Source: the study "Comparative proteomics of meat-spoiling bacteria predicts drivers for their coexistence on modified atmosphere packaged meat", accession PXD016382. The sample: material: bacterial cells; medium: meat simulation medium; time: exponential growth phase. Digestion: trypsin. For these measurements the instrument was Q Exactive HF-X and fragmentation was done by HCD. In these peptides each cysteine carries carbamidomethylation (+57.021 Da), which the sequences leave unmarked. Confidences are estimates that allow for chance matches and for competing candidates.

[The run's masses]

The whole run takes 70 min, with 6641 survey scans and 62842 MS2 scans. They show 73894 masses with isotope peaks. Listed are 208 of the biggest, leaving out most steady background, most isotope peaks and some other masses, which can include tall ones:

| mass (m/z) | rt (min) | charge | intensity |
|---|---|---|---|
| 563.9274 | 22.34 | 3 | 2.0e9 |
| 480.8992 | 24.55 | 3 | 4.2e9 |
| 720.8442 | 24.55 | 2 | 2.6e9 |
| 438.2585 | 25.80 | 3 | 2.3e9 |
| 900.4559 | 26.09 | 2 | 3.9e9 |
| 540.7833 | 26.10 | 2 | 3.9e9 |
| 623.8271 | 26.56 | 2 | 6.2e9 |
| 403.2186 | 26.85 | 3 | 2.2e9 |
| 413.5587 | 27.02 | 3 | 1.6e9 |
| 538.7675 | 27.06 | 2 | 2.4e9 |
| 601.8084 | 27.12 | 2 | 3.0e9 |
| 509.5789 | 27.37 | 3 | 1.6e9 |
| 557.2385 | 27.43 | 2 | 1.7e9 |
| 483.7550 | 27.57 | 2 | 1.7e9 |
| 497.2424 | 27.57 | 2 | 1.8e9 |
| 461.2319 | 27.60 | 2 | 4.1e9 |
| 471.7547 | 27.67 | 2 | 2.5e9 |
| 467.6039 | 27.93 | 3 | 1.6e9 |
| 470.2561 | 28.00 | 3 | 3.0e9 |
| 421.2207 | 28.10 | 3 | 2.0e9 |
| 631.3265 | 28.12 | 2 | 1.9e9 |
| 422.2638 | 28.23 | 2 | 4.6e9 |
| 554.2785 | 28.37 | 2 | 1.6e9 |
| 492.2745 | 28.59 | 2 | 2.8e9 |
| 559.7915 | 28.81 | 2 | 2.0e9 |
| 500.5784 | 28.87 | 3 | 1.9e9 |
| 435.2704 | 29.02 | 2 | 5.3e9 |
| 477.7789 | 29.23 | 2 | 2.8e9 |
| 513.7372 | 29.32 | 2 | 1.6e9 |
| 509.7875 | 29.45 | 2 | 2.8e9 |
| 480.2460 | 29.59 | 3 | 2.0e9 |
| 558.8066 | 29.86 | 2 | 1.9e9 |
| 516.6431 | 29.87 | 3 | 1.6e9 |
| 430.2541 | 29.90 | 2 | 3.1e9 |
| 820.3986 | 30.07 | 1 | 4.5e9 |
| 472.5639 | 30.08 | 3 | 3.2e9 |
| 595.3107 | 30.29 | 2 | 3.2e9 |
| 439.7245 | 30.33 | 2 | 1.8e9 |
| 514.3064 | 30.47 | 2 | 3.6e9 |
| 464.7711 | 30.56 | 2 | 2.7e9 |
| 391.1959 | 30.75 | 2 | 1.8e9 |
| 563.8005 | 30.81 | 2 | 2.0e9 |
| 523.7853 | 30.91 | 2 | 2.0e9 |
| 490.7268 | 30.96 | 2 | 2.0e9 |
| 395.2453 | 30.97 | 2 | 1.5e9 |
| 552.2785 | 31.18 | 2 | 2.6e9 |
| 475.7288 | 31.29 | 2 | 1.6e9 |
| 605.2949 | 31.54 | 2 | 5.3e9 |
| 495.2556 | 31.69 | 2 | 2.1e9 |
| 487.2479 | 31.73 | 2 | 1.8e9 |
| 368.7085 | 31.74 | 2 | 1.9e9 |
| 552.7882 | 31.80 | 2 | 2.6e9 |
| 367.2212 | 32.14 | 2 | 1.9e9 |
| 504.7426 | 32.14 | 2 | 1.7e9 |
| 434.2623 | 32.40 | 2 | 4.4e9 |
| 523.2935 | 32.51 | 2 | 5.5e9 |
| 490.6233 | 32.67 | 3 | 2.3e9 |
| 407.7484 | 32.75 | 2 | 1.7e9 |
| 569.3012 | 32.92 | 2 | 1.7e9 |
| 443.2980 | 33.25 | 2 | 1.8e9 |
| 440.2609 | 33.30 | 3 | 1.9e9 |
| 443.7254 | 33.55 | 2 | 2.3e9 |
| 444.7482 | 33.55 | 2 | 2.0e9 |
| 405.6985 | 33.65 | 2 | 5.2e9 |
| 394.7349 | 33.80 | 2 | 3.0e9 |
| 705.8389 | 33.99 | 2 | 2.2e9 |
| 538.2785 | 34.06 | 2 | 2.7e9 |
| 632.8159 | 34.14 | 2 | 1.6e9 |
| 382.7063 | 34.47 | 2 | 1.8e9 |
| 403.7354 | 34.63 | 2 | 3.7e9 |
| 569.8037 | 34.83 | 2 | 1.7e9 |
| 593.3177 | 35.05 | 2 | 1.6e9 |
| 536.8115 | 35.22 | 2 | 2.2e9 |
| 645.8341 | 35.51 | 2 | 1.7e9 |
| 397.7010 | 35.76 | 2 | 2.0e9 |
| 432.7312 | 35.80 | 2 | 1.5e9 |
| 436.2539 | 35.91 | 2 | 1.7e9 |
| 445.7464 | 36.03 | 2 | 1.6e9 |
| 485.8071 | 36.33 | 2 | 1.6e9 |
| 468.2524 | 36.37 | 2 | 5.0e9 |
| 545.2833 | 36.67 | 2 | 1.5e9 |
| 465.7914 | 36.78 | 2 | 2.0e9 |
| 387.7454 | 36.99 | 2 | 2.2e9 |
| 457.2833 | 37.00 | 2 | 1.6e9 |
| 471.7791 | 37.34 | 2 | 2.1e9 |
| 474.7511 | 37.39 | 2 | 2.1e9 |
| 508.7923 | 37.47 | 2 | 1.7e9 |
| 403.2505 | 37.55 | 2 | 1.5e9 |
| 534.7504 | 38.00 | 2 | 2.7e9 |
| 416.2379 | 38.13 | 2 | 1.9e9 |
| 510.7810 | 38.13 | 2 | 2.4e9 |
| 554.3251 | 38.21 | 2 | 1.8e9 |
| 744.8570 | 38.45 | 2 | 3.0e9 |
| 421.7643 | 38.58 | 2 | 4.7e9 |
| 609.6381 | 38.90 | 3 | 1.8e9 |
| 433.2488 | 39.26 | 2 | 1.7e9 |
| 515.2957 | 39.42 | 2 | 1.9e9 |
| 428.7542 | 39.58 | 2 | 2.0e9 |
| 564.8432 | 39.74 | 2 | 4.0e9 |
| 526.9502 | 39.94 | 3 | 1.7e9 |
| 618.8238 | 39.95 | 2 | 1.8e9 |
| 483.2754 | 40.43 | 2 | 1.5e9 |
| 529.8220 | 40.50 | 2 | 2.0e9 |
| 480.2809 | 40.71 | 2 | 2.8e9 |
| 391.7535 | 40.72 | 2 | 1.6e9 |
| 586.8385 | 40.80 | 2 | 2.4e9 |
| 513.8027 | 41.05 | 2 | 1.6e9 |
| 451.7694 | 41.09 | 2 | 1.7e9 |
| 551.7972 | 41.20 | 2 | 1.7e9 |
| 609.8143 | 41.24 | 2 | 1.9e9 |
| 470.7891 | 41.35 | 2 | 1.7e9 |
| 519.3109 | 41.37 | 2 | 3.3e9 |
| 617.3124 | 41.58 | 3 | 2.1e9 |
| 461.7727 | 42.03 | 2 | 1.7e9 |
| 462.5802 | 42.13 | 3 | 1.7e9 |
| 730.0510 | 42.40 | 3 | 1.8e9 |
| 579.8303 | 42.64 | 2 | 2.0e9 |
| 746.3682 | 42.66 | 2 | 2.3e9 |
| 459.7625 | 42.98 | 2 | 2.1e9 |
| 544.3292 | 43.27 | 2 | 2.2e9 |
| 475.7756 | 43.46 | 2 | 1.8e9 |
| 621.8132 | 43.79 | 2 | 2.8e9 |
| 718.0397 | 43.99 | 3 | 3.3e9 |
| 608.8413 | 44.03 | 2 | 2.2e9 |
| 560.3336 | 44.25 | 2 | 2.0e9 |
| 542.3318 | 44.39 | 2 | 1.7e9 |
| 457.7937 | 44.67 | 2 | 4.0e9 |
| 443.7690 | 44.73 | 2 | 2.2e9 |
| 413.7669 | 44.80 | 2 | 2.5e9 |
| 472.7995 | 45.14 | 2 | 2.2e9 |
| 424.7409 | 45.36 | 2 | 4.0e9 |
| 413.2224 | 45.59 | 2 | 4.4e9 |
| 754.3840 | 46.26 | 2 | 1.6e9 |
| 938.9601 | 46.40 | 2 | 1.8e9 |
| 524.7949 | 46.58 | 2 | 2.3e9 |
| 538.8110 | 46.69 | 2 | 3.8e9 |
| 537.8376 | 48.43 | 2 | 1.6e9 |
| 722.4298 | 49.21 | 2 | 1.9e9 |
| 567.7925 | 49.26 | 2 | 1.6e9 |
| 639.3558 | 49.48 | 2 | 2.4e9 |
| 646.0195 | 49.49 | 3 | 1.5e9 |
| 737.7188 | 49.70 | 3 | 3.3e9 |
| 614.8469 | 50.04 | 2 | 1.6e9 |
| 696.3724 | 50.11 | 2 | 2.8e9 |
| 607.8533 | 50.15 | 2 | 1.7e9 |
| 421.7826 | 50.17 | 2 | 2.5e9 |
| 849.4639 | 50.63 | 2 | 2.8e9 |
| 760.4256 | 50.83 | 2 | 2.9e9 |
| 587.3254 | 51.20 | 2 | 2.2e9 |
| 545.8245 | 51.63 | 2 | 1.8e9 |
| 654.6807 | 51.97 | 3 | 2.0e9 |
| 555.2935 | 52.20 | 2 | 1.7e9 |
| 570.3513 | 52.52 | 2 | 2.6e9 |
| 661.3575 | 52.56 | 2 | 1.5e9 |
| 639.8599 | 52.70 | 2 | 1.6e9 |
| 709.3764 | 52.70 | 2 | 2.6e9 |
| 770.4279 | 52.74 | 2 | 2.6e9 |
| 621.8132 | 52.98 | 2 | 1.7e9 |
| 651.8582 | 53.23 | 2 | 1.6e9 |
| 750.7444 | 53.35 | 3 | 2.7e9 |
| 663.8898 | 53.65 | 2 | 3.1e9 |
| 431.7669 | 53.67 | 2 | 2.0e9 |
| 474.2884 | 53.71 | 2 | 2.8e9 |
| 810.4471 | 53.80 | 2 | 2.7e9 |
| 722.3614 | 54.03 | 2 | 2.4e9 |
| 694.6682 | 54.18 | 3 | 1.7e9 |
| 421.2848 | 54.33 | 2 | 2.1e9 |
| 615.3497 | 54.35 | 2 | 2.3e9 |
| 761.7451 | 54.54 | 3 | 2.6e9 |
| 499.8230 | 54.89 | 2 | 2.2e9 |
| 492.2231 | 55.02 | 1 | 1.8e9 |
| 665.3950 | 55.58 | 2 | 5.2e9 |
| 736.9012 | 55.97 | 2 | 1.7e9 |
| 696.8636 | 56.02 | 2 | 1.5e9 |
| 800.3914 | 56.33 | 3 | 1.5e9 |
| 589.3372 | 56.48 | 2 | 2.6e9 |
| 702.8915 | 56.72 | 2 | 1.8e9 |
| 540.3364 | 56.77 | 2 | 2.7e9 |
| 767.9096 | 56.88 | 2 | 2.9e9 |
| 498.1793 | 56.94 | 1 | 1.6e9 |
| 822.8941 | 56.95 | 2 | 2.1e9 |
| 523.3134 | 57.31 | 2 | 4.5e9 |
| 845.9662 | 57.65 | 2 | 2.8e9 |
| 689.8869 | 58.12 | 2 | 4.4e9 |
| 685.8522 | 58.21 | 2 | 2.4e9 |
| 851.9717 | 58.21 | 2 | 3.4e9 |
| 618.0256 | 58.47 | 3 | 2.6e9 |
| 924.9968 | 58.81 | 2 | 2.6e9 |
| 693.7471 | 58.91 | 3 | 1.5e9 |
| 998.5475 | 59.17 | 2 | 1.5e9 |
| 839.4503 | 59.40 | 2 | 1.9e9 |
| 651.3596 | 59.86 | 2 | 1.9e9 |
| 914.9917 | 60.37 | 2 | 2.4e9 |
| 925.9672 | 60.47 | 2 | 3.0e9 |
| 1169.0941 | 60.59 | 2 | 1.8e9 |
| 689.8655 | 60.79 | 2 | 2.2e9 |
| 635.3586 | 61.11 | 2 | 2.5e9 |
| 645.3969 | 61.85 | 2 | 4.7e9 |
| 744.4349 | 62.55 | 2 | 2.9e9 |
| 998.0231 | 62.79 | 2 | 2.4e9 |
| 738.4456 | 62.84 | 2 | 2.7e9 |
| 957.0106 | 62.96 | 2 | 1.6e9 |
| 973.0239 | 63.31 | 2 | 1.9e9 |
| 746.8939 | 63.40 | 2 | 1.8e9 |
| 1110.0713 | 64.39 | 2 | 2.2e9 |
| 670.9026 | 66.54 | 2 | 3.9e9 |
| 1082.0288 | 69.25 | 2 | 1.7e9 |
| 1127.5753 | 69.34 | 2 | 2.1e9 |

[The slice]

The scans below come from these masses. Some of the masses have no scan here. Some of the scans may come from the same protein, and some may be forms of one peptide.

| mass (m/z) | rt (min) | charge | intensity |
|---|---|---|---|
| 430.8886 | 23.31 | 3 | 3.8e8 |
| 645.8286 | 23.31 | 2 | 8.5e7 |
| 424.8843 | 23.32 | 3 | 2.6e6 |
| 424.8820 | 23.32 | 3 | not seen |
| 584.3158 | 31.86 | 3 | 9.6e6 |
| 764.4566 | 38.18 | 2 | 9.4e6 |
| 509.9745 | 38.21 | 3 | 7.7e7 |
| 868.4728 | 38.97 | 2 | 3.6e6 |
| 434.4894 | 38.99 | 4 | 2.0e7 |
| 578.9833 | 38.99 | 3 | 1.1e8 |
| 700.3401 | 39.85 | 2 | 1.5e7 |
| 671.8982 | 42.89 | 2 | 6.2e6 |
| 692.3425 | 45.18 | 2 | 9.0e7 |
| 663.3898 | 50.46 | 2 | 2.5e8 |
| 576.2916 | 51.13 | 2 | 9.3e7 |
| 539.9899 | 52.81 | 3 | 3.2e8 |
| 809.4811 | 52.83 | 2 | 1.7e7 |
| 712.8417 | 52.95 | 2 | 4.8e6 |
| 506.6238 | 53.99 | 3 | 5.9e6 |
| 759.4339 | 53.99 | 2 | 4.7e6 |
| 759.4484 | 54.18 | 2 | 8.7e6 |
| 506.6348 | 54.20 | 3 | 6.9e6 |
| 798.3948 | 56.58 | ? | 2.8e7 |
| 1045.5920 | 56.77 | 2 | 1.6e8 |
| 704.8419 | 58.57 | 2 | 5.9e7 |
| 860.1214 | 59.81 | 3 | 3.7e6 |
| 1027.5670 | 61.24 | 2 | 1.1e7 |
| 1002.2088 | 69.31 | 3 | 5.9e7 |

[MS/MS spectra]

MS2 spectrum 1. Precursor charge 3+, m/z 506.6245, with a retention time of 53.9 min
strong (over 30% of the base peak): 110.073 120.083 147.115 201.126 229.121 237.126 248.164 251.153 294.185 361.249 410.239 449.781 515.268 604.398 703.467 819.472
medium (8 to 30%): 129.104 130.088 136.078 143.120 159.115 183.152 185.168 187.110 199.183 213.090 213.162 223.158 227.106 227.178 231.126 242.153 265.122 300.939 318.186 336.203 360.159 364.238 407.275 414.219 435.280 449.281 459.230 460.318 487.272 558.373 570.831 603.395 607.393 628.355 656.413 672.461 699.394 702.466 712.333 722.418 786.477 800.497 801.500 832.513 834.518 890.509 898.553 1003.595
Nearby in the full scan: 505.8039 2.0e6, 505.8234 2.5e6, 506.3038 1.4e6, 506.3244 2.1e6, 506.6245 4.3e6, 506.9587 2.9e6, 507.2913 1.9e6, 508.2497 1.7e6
Assignments:
147.12,y1 +K
248.16,y2 +T
361.25,y3 +L
460.32,y4 +V
607.39,y5 +F
722.42,y6 +D
819.47,y7 +P
410.24,y7++
890.51,y8 +A
1003.60,y9 +L
570.83,y10++ +H
265.12,b2 +TY
515.27,b4 +LH
628.36,b5 +L
699.39,b6 +A
129.10,y1-H2O
130.09,y1-NH3
237.13,a2
487.27,a4
185.17,internal VL-CO
213.09,internal PD
213.16,internal VL
223.16,internal LH-CO
251.15,internal LH
360.16,internal PDF
364.24,internal LHL
414.22,internal YLH
435.28,internal LHLA
459.23,internal PDFV
110.07,H immonium
120.08,F immonium
136.08,Y immonium
Matches:
1) TYLHLAPDFVLTK	99%

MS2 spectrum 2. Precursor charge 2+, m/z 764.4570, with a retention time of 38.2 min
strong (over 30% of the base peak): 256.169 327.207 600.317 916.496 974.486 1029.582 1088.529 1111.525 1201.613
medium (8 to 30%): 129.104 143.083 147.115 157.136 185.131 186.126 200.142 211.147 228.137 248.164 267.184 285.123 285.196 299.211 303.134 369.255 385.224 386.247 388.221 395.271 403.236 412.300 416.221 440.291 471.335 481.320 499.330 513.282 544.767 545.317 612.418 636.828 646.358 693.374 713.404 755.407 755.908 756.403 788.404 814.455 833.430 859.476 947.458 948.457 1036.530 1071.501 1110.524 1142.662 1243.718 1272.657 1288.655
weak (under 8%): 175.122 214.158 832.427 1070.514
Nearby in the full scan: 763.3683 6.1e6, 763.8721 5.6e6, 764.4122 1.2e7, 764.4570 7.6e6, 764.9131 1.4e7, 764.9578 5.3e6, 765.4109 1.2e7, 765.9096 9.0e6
Assignments:
147.12,y1 +K
403.24,y4 +NAA
646.36,y7 +SGV
859.48,y10 +GGV
916.50,y11 +G
1029.58,y12 +I
1142.66,y13 +I
1243.72,y14 +T
186.13,b2 +GK
285.20,b3 +V
386.25,b4 +T
499.33,b5 +I
612.42,b6 +I
129.10,y1-H2O
200.14,y2-H2O
267.18,b3-H2O
481.32,b5-H2O
471.34,a5
228.14,internal IGG
Matches:
1) GKVTIIGGGVSGVNAAK	99%
Another precursor seems to contribute: AALALNCTISQHTK (2+), giving b2 143.08, y2 248.16, b3 256.17, b4 327.21, y3 385.22, b5 440.29, y4 513.28, y5 600.32, y6 713.40, y7 814.46, y8 974.49, y9 1088.53, y10 1201.61, y11 1272.66

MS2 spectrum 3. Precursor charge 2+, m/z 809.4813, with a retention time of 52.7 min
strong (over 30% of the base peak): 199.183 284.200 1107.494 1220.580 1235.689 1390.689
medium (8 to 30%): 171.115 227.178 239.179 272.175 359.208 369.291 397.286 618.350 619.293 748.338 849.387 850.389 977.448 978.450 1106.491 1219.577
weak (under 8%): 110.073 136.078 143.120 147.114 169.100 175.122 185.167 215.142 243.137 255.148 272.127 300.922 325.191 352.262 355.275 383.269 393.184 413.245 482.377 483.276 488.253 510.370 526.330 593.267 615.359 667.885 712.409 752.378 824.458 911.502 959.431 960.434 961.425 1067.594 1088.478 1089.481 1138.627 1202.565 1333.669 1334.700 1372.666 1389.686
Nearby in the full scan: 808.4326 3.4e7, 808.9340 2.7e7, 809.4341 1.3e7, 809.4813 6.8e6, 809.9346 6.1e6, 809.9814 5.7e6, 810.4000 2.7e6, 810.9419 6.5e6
Assignments:
147.11,y1 +K
483.28,y5
911.50,y9
1067.59,y11 +GV
1138.63,y12 +A
1235.69,y13 +P
618.35,y13++
667.89,y14++ +V
171.12,b2 +VA
284.20,b3 +I
383.27,b4 +V
143.12,a2
355.28,a4
325.19,internal VPAG
413.25,internal ELVA
110.07,H immonium
Matches:
1) VAIVPAGVSELVAAGHK	99%
Another precursor seems to contribute: IIGLLEQTEMESPR (2+), giving y1 175.12, b2 227.18, y2 272.18, y3 359.21, b4 397.29, y4 488.25, b5 510.37, y5 619.29, y6 748.34, y7 849.39, y8 977.45, y9 1106.49, y10 1219.58, y12 1389.69

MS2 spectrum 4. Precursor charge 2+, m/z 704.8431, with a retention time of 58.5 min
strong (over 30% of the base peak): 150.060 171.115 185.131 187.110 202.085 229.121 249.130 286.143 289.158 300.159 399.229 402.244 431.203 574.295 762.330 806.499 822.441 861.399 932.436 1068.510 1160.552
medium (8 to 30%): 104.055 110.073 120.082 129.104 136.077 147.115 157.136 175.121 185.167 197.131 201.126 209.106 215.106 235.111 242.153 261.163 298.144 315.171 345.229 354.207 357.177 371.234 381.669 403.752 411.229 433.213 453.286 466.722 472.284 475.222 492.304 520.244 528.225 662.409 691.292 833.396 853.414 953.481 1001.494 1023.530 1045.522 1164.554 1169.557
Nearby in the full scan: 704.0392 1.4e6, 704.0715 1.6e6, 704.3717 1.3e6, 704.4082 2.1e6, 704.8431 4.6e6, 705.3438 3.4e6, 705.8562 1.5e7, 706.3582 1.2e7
Assignments:
150.06,y1 +M
249.13,y2 +V
209.11,b2 +AH
528.23,b5 +GFD
691.29,b6 +Y
762.33,b7 +A
381.67,b7++
861.40,b8 +V
431.20,b8++
932.44,b9 +A
466.72,b9++
1045.52,b10 +L
1160.55,b11 +D
242.15,internal AVA
300.16,internal ALD
399.23,internal VALD
104.06,M immonium
110.07,H immonium
120.08,F immonium
136.08,Y immonium
Matches:
1) AHGFDYAVALDVM	99%

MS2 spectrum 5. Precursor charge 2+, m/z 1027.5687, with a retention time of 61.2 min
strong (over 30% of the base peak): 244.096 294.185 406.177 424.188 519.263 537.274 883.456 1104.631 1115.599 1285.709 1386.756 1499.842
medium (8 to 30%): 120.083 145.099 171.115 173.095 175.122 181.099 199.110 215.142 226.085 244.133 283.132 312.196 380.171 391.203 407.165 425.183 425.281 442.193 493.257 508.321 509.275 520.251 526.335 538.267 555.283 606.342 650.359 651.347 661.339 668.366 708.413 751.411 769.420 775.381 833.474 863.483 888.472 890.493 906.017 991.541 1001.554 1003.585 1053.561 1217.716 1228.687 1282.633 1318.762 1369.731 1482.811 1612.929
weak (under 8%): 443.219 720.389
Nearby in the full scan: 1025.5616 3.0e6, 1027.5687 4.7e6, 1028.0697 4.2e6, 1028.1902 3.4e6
Assignments:
283.13,y2 +TY
661.34,y5 +HQI
775.38,y6 +N
888.47,y7 +I
1001.55,y8 +L
1115.60,y9 +N
1228.69,y10 +I
1285.71,y11 +G
1386.76,y12 +T
1499.84,y13 +L
1612.93,y14 +I
906.02,y16++ +PT
244.10,b2 +EN
442.19,b4 +PT
555.28,b5 +I
668.37,b6 +L
769.42,b7 +T
1053.56,b10 +GIN
1369.73,y12-NH3
1482.81,y13-NH3
226.09,b2-H2O
424.19,b4-H2O
537.27,b5-H2O
650.36,b6-H2O
651.35,b6-NH3
751.41,b7-H2O
171.12,internal GI
181.10,internal PT-H2O
199.11,internal PT
215.14,internal TI
294.19,internal PTI-H2O
312.20,internal PTI
380.17,internal NHQ
425.28,internal PTIL
493.26,internal INHQ
Matches:
1) ENPTILTGINLINHQITY	99%

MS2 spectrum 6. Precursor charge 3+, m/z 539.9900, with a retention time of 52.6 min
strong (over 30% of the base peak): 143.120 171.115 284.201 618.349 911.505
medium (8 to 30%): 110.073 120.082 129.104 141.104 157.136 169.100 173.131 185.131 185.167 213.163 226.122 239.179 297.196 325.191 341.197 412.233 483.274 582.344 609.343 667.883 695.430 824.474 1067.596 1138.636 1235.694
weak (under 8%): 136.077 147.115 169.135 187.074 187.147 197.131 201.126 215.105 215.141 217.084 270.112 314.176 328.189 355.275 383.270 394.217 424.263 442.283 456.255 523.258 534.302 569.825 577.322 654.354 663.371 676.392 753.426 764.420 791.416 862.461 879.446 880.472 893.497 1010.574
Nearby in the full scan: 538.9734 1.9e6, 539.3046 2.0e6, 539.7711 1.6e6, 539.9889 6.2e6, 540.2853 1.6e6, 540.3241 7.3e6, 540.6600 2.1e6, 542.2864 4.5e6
The same neutral mass as scan 3, in a different charge state and at about the same time. Recurring here: that scan's y1, y5, y9, y11, y12, y13, y13++ and y14++.
Assignments:
147.12,y1 +K
341.20,y3 +GH
412.23,y4 +A
483.27,y5 +A
582.34,y6 +V
695.43,y7 +L
824.47,y8 +E
911.51,y9 +S
456.26,y9++
1010.57,y10 +V
1067.60,y11 +G
534.30,y11++
1138.64,y12 +A
569.83,y12++
1235.69,y13 +P
618.35,y13++
667.88,y14++ +V
171.12,b2 +VA
284.20,b3 +I
383.27,b4 +V
129.10,y1-H2O
893.50,y9-H2O
609.34,y13-H2O++
143.12,a2
355.28,a4
141.10,internal PA-CO
157.14,internal AI-CO
169.10,internal PA
169.14,internal VP-CO
185.13,internal AI
185.17,internal IV-CO
197.13,internal VP
213.16,internal IV
217.08,internal SE
226.12,internal PAG
325.19,internal VPAG
110.07,H immonium
Matches:
1) VAIVPAGVSELVAAGHK	99%

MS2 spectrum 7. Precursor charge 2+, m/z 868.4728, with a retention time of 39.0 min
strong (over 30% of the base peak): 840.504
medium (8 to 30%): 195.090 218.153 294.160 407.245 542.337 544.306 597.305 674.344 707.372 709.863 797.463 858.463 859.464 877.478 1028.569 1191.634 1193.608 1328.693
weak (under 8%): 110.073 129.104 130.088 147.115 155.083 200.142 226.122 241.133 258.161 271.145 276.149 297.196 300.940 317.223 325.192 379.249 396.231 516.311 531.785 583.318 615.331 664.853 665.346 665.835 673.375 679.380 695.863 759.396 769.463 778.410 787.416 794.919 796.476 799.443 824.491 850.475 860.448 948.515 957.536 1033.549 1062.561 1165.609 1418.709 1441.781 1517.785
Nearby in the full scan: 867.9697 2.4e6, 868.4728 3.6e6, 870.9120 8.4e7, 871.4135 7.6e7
Assignments:
147.12,y1 +K
218.15,y2 +A
317.22,y3 +V
542.34,y6 +PGA
673.38,y7 +M
787.42,y8 +N
858.46,y9 +A
957.54,y10 +V
1028.57,y11 +A
1191.63,y12 +Y
1328.69,y13 +H
664.85,y13++
1441.78,y14 +I
799.44,y16++ +GV
195.09,b2 +HG
294.16,b3 +V
407.25,b4 +I
544.31,b5 +H
707.37,b6 +Y
778.41,b7 +A
877.48,b8 +V
948.52,b9 +A
1062.56,b10 +N
531.79,b10++
1193.61,b11 +M
597.31,b11++
674.34,b13++ +PG
1418.71,b14 +A
709.86,b14++
1517.79,b15 +V
759.40,b15++
794.92,b16++ +A
129.10,y1-H2O
130.09,y1-NH3
200.14,y2-H2O
276.15,b3-H2O
859.46,b8-H2O
665.84,b13-NH3++
379.25,a4
516.31,a5
679.38,a6
1165.61,a11
155.08,internal PG
226.12,internal PGA
325.19,internal PGAV
396.23,internal PGAVA
110.07,H immonium
Matches:
1) HGVIHYAVANMPGAVAK picked at isotope +1	99%

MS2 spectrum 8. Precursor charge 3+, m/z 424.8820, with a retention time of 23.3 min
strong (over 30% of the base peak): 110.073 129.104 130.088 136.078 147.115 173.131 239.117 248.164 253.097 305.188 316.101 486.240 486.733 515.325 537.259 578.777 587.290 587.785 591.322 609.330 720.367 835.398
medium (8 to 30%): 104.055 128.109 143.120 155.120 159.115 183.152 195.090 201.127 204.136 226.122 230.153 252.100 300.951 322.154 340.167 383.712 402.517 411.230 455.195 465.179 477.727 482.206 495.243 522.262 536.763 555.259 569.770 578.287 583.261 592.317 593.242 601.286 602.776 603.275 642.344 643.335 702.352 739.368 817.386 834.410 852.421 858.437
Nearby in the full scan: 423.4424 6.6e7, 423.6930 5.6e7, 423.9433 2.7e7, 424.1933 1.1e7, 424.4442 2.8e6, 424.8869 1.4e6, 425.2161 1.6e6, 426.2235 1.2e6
Assignments: none made
Matches: no reliable match

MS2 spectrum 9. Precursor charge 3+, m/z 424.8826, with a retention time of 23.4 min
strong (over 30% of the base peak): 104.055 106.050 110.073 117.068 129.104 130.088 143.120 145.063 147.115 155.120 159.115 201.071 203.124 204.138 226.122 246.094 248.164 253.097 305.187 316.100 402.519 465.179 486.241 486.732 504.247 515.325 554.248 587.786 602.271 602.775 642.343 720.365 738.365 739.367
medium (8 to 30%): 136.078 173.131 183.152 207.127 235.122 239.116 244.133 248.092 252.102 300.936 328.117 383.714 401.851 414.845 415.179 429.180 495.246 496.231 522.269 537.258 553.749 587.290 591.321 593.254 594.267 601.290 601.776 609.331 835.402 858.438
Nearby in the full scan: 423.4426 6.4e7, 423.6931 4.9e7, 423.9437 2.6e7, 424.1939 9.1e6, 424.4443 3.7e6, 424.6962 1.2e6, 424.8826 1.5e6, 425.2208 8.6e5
Assignments: none made
Matches: no peptide assigned

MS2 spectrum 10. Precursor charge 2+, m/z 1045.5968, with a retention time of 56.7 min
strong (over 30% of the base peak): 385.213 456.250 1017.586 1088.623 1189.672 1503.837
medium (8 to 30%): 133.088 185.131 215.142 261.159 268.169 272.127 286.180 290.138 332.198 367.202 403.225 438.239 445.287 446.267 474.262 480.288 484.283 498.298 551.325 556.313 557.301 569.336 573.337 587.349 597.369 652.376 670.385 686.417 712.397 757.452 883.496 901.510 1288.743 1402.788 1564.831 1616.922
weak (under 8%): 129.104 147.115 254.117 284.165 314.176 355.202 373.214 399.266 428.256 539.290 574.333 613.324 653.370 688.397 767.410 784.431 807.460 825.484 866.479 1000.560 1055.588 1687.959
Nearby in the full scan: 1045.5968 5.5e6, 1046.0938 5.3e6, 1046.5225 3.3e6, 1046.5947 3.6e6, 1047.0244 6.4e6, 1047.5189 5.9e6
Assignments:
147.12,y1 +K
261.16,y2 +N
332.20,y3 +A
445.29,y4 +I
1017.59,y9
1088.62,y10 +A
1189.67,y11 +T
1288.74,y12 +V
1402.79,y13 +N
1503.84,y14 +T
1616.92,y15 +L
1687.96,y16 +A
290.14,b3 +TST
403.23,b4 +L
474.26,b5 +A
587.35,b6 +L
688.40,b7 +T
901.51,b9 +NV
129.10,y1-H2O
428.26,y4-NH3
556.31,y5-NH3
1000.56,y9-NH3
272.13,b3-H2O
385.21,b4-H2O
456.25,b5-H2O
569.34,b6-H2O
670.39,b7-H2O
784.43,b8-H2O
883.50,b9-H2O
1055.59,b11-H2O
446.27,a5
185.13,internal LA
215.14,internal TL
268.17,internal TLA-H2O
286.18,internal TLA
373.21,internal STLA
399.27,internal TLAL
Matches:
1) TSTLALTNVTAPYALQIANK	99%

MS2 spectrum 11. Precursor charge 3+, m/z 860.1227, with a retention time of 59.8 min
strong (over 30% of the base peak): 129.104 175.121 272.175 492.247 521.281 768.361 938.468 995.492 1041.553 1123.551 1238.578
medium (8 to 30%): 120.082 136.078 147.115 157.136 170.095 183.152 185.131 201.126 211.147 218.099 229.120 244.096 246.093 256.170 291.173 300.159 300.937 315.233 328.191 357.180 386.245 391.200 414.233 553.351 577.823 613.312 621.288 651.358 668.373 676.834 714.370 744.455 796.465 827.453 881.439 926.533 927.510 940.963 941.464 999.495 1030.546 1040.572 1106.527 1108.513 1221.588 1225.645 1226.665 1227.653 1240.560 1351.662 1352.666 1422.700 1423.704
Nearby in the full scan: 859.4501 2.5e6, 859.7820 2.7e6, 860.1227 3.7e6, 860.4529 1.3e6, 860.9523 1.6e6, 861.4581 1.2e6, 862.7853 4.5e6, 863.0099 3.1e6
Assignments:
175.12,y1 +R
391.20,y3 +TD
492.25,y4 +T
621.29,y5 +E
768.36,y6 +F
881.44,y7 +I
938.47,y8 +G
995.49,y9 +G
1123.55,y10 +Q
1238.58,y11 +D
1351.66,y12 +I
1422.70,y13 +A
246.09,b2 +NM
714.37,b7
827.45,b8 +L
414.23,b8++
926.53,b9 +V
1041.55,b10 +D
521.28,b10++
577.82,b11++ +I
1106.53,y10-NH3
218.10,a2
157.14,internal IA-CO
185.13,internal IA
201.13,internal DI-CO
229.12,internal DI
244.10,internal DQ
300.16,internal DIA
328.19,internal LVD
357.18,internal IDQ
120.08,F immonium
1352.67,y12 isotope
1423.70,y13 isotope
Matches:
1) NMKPGSVLVDIAIDQGGIFETTDR picked at isotope +2	99%

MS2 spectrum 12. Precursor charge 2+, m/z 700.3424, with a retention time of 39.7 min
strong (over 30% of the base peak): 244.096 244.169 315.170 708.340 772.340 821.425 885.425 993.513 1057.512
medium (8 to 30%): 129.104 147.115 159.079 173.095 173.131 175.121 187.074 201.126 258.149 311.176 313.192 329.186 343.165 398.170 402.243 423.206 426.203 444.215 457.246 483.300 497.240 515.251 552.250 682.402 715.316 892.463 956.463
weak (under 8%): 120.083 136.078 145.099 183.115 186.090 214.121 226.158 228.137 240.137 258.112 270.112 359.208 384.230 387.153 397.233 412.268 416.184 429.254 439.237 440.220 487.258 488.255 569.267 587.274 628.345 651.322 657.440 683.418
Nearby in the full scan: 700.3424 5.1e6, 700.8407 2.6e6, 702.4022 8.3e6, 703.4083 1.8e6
Assignments:
175.12,y1 +R
423.21,y3 +TM(+15.99)
552.25,y4 +E
715.32,y5 +Y
772.34,y6 +G
885.43,y7 +I
956.46,y8 +A
1057.51,y9 +T
187.07,b2 +DA
244.10,b3 +G
343.17,b4 +V
444.22,b5 +T
515.25,b6 +A
359.21,y3-CH4SO
488.26,y4-CH4SO
651.32,y5-CH4SO
708.34,y6-CH4SO
821.43,y7-CH4SO
892.46,y8-CH4SO
993.51,y9-CH4SO
426.20,b5-H2O
497.24,b6-H2O
159.08,a2
315.17,a4
487.26,a6
145.10,internal TA-CO
173.10,internal TA
173.13,internal VT-CO
183.12,internal VT-H2O
201.13,internal VT
228.14,internal AGV
240.14,internal GVT-H2O
258.15,internal GVT
329.19,internal AGVT
136.08,Y immonium
Matches:
1) DAGVTAIGYETM(+15.99)R	99%

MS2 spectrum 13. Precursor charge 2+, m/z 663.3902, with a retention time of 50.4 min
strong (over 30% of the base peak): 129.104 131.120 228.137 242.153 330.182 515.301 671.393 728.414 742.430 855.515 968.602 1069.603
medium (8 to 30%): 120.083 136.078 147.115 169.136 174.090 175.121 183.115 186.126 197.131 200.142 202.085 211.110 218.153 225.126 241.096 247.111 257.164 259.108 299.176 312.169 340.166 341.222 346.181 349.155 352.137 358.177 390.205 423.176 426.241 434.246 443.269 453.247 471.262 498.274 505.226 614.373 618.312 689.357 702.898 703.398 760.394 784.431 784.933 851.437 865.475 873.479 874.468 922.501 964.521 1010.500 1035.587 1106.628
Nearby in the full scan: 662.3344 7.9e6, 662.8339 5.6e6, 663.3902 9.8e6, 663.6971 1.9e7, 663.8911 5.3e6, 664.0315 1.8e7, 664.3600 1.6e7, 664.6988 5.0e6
Assignments:
175.12,y1 +R
515.30,y5
614.37,y6 +V
671.39,y7 +G
742.43,y8 +A
855.52,y9 +L
968.60,y10 +L
202.09,b3 +GGS
259.11,b4 +G
358.18,b5 +V
471.26,b6 +L
498.27,y5-NH3
241.10,b4-H2O
340.17,b5-H2O
453.25,b6-H2O
174.09,a3
330.18,a5
443.27,a6
228.14,internal AGV
242.15,internal LAG
341.22,internal LAGV
Matches:
1) GGSGVLLAGVPGVSR	99%

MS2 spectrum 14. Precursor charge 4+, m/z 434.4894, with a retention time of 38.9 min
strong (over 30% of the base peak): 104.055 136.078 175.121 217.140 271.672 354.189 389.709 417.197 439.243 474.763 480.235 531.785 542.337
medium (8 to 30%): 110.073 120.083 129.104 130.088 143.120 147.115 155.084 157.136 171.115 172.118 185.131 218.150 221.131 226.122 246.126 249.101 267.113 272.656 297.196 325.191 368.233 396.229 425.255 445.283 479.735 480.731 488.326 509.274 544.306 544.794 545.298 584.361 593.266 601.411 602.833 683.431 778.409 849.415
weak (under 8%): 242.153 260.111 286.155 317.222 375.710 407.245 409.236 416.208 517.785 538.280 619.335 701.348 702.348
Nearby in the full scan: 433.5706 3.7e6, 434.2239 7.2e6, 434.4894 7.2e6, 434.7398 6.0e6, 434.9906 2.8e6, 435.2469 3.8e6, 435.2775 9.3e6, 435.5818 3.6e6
Assignments:
147.12,y1 +K
218.15,y2 +A
317.22,y3 +V
445.28,y5 +GA
542.34,y6 +P
271.67,y6++
407.25,b4
544.31,b5 +H
272.66,b5++
354.19,b6++ +Y
778.41,b7 +A
389.71,b7++
439.24,b8++ +V
474.76,b9++ +A
531.79,b10++ +N
129.10,y1-H2O
130.09,y1-NH3
701.35,b14-NH3++
143.12,internal AV-CO
155.08,internal PG
171.12,internal AV
226.12,internal PGA
242.15,internal AVA
325.19,internal PGAV
396.23,internal PGAVA
104.06,M immonium
110.07,H immonium
136.08,Y immonium
Matches:
1) HGVIHYAVANMPGAVAK	99%

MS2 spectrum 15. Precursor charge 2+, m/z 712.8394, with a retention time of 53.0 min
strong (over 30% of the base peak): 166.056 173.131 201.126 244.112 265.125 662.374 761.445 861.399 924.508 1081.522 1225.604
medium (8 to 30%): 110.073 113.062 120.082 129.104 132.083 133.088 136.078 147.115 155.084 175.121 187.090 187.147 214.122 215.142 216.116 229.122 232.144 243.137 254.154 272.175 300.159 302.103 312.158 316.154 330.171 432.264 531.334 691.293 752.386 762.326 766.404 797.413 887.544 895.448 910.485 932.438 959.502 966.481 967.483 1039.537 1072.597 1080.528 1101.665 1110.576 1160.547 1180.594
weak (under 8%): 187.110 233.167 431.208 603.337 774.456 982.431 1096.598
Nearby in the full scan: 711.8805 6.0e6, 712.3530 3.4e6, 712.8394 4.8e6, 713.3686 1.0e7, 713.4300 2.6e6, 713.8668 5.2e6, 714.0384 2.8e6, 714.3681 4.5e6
Compared with scan 4, this peptide measures about 15.99 Da heavier. Recurring here: scan 4's b6, b7, b8, b8++, b9 and b11. Moved by the same mass: that scan's y1 to 166.06, y2 to 265.13.
Assignments:
166.06,y1 +M(+15.99)
265.13,y2 +V
691.29,b6
762.33,b7 +A
861.40,b8 +V
431.21,b8++
932.44,b9 +A
1160.55,b11 +LD
300.16,internal ALD
110.07,H immonium
120.08,F immonium
136.08,Y immonium
Matches:
1) AHGFDYAVALDVM(+15.99)	99%
Another precursor seems to contribute: SIDADYVMVTVGR (2+), giving y1 175.12, b2 201.13, y2 232.14, b3 316.15, y4 432.26, y5 531.33, y6 662.37, y7 761.45, y8 924.51, y9 1039.54, y10 1110.58, y11 1225.60

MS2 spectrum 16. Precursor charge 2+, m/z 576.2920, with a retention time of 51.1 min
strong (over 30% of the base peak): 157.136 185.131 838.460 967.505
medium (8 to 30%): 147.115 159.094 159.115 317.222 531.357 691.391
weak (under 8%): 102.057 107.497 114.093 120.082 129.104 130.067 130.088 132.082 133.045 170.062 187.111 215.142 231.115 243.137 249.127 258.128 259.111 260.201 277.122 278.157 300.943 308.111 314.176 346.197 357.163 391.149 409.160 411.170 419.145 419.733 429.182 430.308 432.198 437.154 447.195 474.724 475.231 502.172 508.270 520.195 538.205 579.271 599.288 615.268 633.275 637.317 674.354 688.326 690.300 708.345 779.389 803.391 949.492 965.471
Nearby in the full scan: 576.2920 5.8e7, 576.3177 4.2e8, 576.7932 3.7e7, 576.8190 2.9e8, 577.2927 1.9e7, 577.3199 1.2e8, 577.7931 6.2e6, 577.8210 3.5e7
Assignments:
147.12,y1 +K
278.16,y2 +M
508.27,y4 +MV
637.32,y5 +E
708.35,y6 +A
779.39,y7 +A
965.47,y8 +W
187.11,b2 +SV
129.10,y1-H2O
130.09,y1-NH3
474.72,y8-NH3++
159.12,a2
102.06,E immonium
159.09,W immonium
Matches:
1) SVWAAEMVMK	90%

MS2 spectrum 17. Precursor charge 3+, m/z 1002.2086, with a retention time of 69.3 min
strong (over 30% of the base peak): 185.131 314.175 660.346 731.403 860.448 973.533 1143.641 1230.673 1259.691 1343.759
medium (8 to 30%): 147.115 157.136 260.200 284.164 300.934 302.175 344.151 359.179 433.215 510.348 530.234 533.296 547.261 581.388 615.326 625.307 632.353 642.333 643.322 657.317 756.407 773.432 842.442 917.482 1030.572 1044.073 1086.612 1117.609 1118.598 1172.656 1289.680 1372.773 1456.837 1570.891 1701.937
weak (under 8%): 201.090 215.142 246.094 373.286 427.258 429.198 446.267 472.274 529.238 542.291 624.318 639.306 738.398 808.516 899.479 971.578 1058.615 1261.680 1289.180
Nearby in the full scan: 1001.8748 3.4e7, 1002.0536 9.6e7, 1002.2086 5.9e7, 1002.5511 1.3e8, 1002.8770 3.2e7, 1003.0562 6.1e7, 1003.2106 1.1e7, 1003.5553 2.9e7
Assignments:
147.12,y1 +K
260.20,y2 +L
373.29,y3 +L
510.35,y4 +H
581.39,y5 +A
808.52,y7 +NI
971.58,y8 +Y
1058.62,y9 +S
1172.66,y10 +N
1259.69,y11 +S
1372.77,y12 +I
1701.94,y15 +DTL
1044.07,y19++
1117.61,y20++ +F
1289.18,y23++ +DDL
185.13,b2 +LA
314.18,b3 +E
427.26,b4 +L
542.29,b5 +D
657.32,b6 +D
917.48,b8 +LF
639.31,b6-H2O
157.14,a2
344.15,internal LDD
433.22,internal DLFG
1289.68,y23++ isotope
Matches:
1) LAELDDLFGSQIDTLISNSYNIAHLLK picked at isotope +1	99%

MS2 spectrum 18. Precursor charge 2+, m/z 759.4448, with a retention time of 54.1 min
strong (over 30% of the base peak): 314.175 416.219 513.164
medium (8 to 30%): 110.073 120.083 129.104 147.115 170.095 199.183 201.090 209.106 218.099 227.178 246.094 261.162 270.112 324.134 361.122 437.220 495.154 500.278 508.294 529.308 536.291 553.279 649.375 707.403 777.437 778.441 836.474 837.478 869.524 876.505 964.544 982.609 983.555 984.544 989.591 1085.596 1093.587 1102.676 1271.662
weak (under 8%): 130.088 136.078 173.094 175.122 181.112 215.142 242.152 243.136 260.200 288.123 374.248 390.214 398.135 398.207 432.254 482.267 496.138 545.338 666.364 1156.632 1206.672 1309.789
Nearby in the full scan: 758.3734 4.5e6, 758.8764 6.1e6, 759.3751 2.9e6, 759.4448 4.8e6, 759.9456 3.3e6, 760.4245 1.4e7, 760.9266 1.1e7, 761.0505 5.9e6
Assignments:
147.12,y1 +K
416.22,y4 +PGD
529.31,y5 +I
869.52,y9
982.61,y10 +I
1309.79,y13 +DLV
209.11,b2 +HA
324.13,b3 +D
437.22,b4 +L
536.29,b5 +V
649.38,b6 +I
777.44,b8 +GA
876.51,b9 +V
989.59,b10 +L
1102.68,b11 +I
129.10,y1-H2O
130.09,y1-NH3
398.21,y4-H2O
181.11,a2
508.29,a5
242.15,internal IGA
270.11,internal PGD
110.07,H immonium
Matches:
1) HADLVIGAVLIPGDK	90%
Another precursor seems to contribute: NMDATFGLIYSQR (2+), giving y1 175.12, b2 246.09, b3 361.12, y3 390.21, y4 553.28, y5 666.36, y7 836.47

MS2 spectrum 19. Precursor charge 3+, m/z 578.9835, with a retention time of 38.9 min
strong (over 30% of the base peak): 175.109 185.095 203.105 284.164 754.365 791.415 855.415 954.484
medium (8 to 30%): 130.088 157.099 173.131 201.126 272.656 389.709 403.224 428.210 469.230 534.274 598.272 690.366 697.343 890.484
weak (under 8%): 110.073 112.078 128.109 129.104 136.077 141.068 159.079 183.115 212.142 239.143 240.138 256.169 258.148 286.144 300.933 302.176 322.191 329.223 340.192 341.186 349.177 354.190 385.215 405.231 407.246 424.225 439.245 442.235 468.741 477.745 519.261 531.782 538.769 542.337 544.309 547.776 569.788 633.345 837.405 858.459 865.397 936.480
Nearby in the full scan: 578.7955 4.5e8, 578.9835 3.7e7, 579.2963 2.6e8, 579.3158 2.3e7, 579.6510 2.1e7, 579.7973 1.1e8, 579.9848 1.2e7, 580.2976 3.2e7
Same neutral mass as scan 14, at another charge and at about the same time. The peaks in common include that scan's b4, b5, b5++, b6++, b7++, b8++, b10++ and y6.
Assignments:
542.34,y6
858.46,y9 +ANM
407.25,b4
544.31,b5 +H
272.66,b5++
354.19,b6++ +Y
389.71,b7++ +A
439.25,b8++ +V
531.78,b10++ +AN
129.10,y1-H2O
130.09,y1-NH3
201.13,y2-NH3
110.07,H immonium
136.08,Y immonium
Matches:
1) HGVIHYAVANMPGAVAK	90%

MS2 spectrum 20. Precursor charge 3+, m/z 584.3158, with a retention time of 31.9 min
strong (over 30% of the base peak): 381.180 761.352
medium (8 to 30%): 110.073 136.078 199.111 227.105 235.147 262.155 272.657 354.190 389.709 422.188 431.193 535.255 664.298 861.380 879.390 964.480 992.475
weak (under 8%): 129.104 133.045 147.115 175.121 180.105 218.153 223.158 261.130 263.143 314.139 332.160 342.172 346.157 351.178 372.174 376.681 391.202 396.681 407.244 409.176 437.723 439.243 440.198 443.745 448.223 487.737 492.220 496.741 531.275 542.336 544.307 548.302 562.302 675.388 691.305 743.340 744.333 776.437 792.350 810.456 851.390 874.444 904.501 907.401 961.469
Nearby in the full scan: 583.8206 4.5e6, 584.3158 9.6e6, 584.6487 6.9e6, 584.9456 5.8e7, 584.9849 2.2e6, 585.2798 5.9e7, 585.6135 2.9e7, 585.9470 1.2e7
Against scan 19, this peptide measures about 16.00 Da heavier. The peaks in common include scan 19's b4, b5, b5++, b6++, b7++, b8++ and y6.
Assignments:
147.12,y1 +K
218.15,y2 +A
542.34,y6
407.24,b4
544.31,b5 +H
272.66,b5++
354.19,b6++ +Y
389.71,b7++ +A
439.24,b8++ +V
129.10,y1-H2O
810.46,y9-CH4SO
110.07,H immonium
136.08,Y immonium
Matches:
1) HGVIHYAVANM(+15.99)PGAVAK	99%
Another precursor seems to contribute: RPGGYCTSLPESGESR (3+), giving y1 175.12, y2 262.16, y4 448.22, b5 531.28, y5 535.26, y6 664.30, b6 691.31, y7 761.35, y8 874.44, b8 879.39, y9 961.47, b9 992.48

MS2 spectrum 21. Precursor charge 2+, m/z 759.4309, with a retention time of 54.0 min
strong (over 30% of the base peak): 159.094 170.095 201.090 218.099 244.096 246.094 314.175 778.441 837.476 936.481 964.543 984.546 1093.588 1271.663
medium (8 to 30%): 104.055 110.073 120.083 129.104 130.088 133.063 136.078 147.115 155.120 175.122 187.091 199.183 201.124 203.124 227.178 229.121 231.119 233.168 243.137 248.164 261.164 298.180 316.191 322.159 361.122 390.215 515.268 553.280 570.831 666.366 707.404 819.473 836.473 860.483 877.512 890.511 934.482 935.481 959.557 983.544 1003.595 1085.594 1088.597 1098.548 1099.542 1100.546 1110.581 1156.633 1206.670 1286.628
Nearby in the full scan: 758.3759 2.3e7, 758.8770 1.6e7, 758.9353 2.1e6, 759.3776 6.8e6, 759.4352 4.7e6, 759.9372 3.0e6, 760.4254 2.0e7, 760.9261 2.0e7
The same neutral mass as scan 1, at another charge and at about the same time. Shared peaks include scan 1's b4, y1, y2, y7, y8, y9 and y10++.
Assignments:
147.12,y1 +K
248.16,y2 +T
819.47,y7
890.51,y8 +A
1003.60,y9 +L
570.83,y10++ +H
515.27,b4
129.10,y1-H2O
130.09,y1-NH3
778.44,b7-H2O
110.07,H immonium
120.08,F immonium
136.08,Y immonium
Matches:
1) TYLHLAPDFVLTK	85%

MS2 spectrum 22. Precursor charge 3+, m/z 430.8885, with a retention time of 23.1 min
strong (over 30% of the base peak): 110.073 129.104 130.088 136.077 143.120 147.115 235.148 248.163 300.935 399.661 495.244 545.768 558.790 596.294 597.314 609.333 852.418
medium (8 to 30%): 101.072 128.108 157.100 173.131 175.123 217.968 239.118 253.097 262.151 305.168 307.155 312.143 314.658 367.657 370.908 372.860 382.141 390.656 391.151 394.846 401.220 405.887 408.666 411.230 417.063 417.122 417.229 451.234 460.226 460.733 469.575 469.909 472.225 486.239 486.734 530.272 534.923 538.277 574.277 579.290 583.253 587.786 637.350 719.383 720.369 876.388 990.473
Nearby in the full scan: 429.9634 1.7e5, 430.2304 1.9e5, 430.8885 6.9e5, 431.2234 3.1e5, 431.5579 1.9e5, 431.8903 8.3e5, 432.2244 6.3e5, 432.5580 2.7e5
Assignments:
147.12,y1 +K
248.16,y2 +T
411.23,y3 +Y
609.33,y5 +PT
305.17,y5++
852.42,y7 +DQ
495.24,y8++ +H
545.77,y9++ +T
596.29,y10++ +T
129.10,y1-H2O
130.09,y1-NH3
719.38,y6-H2O
720.37,y6-NH3
486.24,y8-H2O++
486.73,y8-NH3++
587.79,y10-NH3++
173.13,a2
101.07,Q immonium
110.07,H immonium
136.08,Y immonium
Matches:
1) VTTHDQPTYTK	99%

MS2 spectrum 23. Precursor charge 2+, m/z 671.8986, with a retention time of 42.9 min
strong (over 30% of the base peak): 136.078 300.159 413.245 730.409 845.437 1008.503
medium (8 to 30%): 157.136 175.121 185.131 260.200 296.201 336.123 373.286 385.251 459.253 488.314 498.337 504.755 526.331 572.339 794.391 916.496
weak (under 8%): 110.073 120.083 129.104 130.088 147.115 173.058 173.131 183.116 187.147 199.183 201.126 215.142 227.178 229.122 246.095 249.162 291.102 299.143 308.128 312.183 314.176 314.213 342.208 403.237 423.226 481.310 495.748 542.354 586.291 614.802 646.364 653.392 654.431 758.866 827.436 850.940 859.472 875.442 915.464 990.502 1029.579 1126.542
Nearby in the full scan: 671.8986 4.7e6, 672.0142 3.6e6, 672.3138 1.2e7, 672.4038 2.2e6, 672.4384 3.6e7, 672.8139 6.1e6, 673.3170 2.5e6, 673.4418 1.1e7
Against scan 2, this peptide measures about 185.12 Da lighter. The peaks in common include that scan's y1, y4, y7, y10, y11 and y12. Moved by the same mass: scan 2's b4 to 201.13 (b2 here), b5 to 314.21 (b3 here).
Assignments:
147.12,y1 +K
403.24,y4 +NAA
646.36,y7 +SGV
859.47,y10 +GGV
916.50,y11 +G
1029.58,y12 +I
201.13,b2 +VT
314.21,b3 +I
129.10,y1-H2O
130.09,y1-NH3
183.12,b2-H2O
296.20,b3-H2O
173.13,a2
Matches:
1) VTIIGGGVSGVNAAK	90%
Another precursor seems to contribute: DGYYDGTIFHR (2+), giving b2 173.06, y1 175.12, y2 312.18, b3 336.12, y3 459.25, y4 572.34, y6 730.41, y7 845.44, y8 1008.50

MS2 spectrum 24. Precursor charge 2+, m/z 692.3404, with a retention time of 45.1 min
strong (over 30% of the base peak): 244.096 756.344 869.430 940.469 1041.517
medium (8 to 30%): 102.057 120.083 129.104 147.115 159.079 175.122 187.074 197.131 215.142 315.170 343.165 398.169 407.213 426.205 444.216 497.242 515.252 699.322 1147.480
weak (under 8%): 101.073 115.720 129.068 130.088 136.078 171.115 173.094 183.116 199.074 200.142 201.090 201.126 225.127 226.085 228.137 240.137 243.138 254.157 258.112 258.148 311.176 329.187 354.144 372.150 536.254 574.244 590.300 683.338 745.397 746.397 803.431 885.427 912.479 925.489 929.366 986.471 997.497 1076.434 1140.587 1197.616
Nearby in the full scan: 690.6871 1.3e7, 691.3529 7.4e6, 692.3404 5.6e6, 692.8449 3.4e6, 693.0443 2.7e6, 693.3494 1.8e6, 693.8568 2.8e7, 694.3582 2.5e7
Compared with scan 12, the neutral mass is about 16.00 Da lighter. Recurring here: that scan's b2, b3, b4, b5, b6 and y1. Moved by the same mass: that scan's y3 to 407.21, y4 to 536.25, y5 to 699.32, y6 to 756.34, y7 to 869.43.
Assignments:
175.12,y1 +R
407.21,y3 +TM
536.25,y4 +E
699.32,y5 +Y
756.34,y6 +G
869.43,y7 +I
940.47,y8 +A
1041.52,y9 +T
1140.59,y10 +V
1197.62,y11 +G
187.07,b2 +DA
244.10,b3 +G
343.17,b4 +V
444.22,b5 +T
515.25,b6 +A
590.30,y11-H2O++
226.09,b3-H2O
426.21,b5-H2O
497.24,b6-H2O
159.08,a2
315.17,a4
683.34,p-H2O++
101.07,internal AG-CO
129.07,internal AG
171.12,internal IG
173.09,internal TA
183.12,internal VT-H2O
201.13,internal VT
228.14,internal AGV
240.14,internal GVT-H2O
258.15,internal GVT
329.19,internal AGVT
102.06,E immonium
136.08,Y immonium
Matches:
1) DAGVTAIGYETMR	99%

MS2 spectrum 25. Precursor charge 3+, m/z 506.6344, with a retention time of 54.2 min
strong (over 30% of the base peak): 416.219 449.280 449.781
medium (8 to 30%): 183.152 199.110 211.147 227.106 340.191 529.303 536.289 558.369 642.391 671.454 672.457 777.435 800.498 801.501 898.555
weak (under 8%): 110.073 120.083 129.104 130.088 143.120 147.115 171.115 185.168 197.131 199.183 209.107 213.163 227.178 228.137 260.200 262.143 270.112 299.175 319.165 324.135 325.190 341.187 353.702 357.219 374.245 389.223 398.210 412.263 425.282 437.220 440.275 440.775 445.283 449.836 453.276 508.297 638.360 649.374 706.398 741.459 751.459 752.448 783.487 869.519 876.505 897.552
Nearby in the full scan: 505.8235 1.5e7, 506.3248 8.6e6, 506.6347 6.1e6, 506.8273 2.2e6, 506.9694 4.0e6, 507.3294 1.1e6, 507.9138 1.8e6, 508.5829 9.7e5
Same neutral mass as scan 18, at another charge and at about the same time. Recurring here: scan 18's b5, b6, b8, b9, y1, y4, y5 and y9.
Assignments:
147.12,y1 +K
262.14,y2 +D
319.17,y3 +G
416.22,y4 +P
529.30,y5 +I
642.39,y6 +L
741.46,y7 +V
869.52,y9 +GA
209.11,b2 +HA
324.14,b3 +D
437.22,b4 +L
536.29,b5 +V
649.37,b6 +I
325.19,b6++
706.40,b7 +G
353.70,b7++
777.44,b8 +A
389.22,b8++
876.51,b9 +V
129.10,y1-H2O
130.09,y1-NH3
398.21,y4-H2O
508.30,a5
228.14,internal GAV
270.11,internal PGD
110.07,H immonium
Matches:
1) HADLVIGAVLIPGDK	99%
Another precursor seems to contribute: LPEILANLK (2+), giving b2 211.15, y2 260.20, b3 340.19, y3 374.25, y4 445.28, b4 453.28, y5 558.37, y6 671.45, y7 800.50, y8 897.55

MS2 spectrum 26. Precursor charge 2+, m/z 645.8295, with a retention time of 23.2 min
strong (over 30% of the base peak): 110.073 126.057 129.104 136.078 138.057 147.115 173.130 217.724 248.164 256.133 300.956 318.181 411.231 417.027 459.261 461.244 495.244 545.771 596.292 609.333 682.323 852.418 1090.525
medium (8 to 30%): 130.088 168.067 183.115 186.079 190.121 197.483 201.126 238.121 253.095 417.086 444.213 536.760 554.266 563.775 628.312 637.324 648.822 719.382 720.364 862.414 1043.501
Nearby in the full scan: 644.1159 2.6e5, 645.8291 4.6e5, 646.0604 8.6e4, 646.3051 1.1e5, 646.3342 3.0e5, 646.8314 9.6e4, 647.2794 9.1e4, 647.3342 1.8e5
The same neutral mass as scan 22, in a different charge state and at about the same time. Recurring here: scan 22's y1, y2, y3, y5, y7, y8++, y9++ and y10++.
Assignments:
147.12,y1 +K
248.16,y2 +T
411.23,y3 +Y
609.33,y5 +PT
852.42,y7 +DQ
495.24,y8++ +H
1090.53,y9 +T
545.77,y9++
596.29,y10++ +T
201.13,b2 +VT
554.27,b5 +THD
682.32,b6 +Q
1043.50,b9 +PTY
129.10,y1-H2O
130.09,y1-NH3
719.38,y6-H2O
720.36,y6-NH3
536.76,y9-H2O++
183.12,b2-H2O
862.41,b8-H2O
563.78,b10-H2O++
173.13,a2
253.10,internal HD
110.07,H immonium
136.08,Y immonium
Matches:
1) VTTHDQPTYTK	99%

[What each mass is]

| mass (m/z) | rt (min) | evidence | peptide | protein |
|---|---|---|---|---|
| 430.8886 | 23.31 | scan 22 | VTTHDQPTYTK | ald |
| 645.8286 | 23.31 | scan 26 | VTTHDQPTYTK | ald |
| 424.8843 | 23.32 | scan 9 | unassigned | - |
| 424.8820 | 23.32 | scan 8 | unassigned | - |
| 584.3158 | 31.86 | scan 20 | HGVIHYAVANM(+15.99)PGAVAK | ald |
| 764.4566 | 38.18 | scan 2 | GKVTIIGGGVSGVNAAK | ald |
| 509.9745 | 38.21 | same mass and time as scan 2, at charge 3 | GKVTIIGGGVSGVNAAK | ald |
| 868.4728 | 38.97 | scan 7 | HGVIHYAVANMPGAVAK picked at isotope +1 | ald |
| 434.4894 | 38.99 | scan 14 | HGVIHYAVANMPGAVAK | ald |
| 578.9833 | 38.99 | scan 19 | HGVIHYAVANMPGAVAK | ald |
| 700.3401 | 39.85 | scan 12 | DAGVTAIGYETM(+15.99)R | ald |
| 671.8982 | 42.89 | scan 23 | VTIIGGGVSGVNAAK | ald |
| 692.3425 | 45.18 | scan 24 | DAGVTAIGYETMR | ald |
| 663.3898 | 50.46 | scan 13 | GGSGVLLAGVPGVSR | ald |
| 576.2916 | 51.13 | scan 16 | SVWAAEMVMK | ald |
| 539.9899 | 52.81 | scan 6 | VAIVPAGVSELVAAGHK | ald |
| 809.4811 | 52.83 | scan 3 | VAIVPAGVSELVAAGHK | ald |
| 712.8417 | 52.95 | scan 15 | AHGFDYAVALDVM(+15.99) | ald |
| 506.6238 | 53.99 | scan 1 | TYLHLAPDFVLTK | ald |
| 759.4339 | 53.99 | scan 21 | TYLHLAPDFVLTK | ald |
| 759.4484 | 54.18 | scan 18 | HADLVIGAVLIPGDK | ald |
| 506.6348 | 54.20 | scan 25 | HADLVIGAVLIPGDK | ald |
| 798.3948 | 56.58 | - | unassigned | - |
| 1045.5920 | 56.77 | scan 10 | TSTLALTNVTAPYALQIANK | ald |
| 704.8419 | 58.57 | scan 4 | AHGFDYAVALDVM | ald |
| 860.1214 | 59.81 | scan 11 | NMKPGSVLVDIAIDQGGIFETTDR picked at isotope +2 | ald |
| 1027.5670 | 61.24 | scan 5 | ENPTILTGINLINHQITY | ald |
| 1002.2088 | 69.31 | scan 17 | LAELDDLFGSQIDTLISNSYNIAHLLK picked at isotope +1 | ald |

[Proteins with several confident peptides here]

- Scans 1, 2, 3, 4, 5, 6, 7, 10, 11, 12, 13, 14, 15, 16, 17, 18, 19, 20, 21, 22, 23, 24, 25 and 26: 15 peptides of Alanine dehydrogenase (ald, A0AAW9JKQ8). These scans cover residues 16-32, 63-72, 92-104, 108-120, 153-184, 203-244, 256-327, 335-352 and 358-370 of its 370 residues.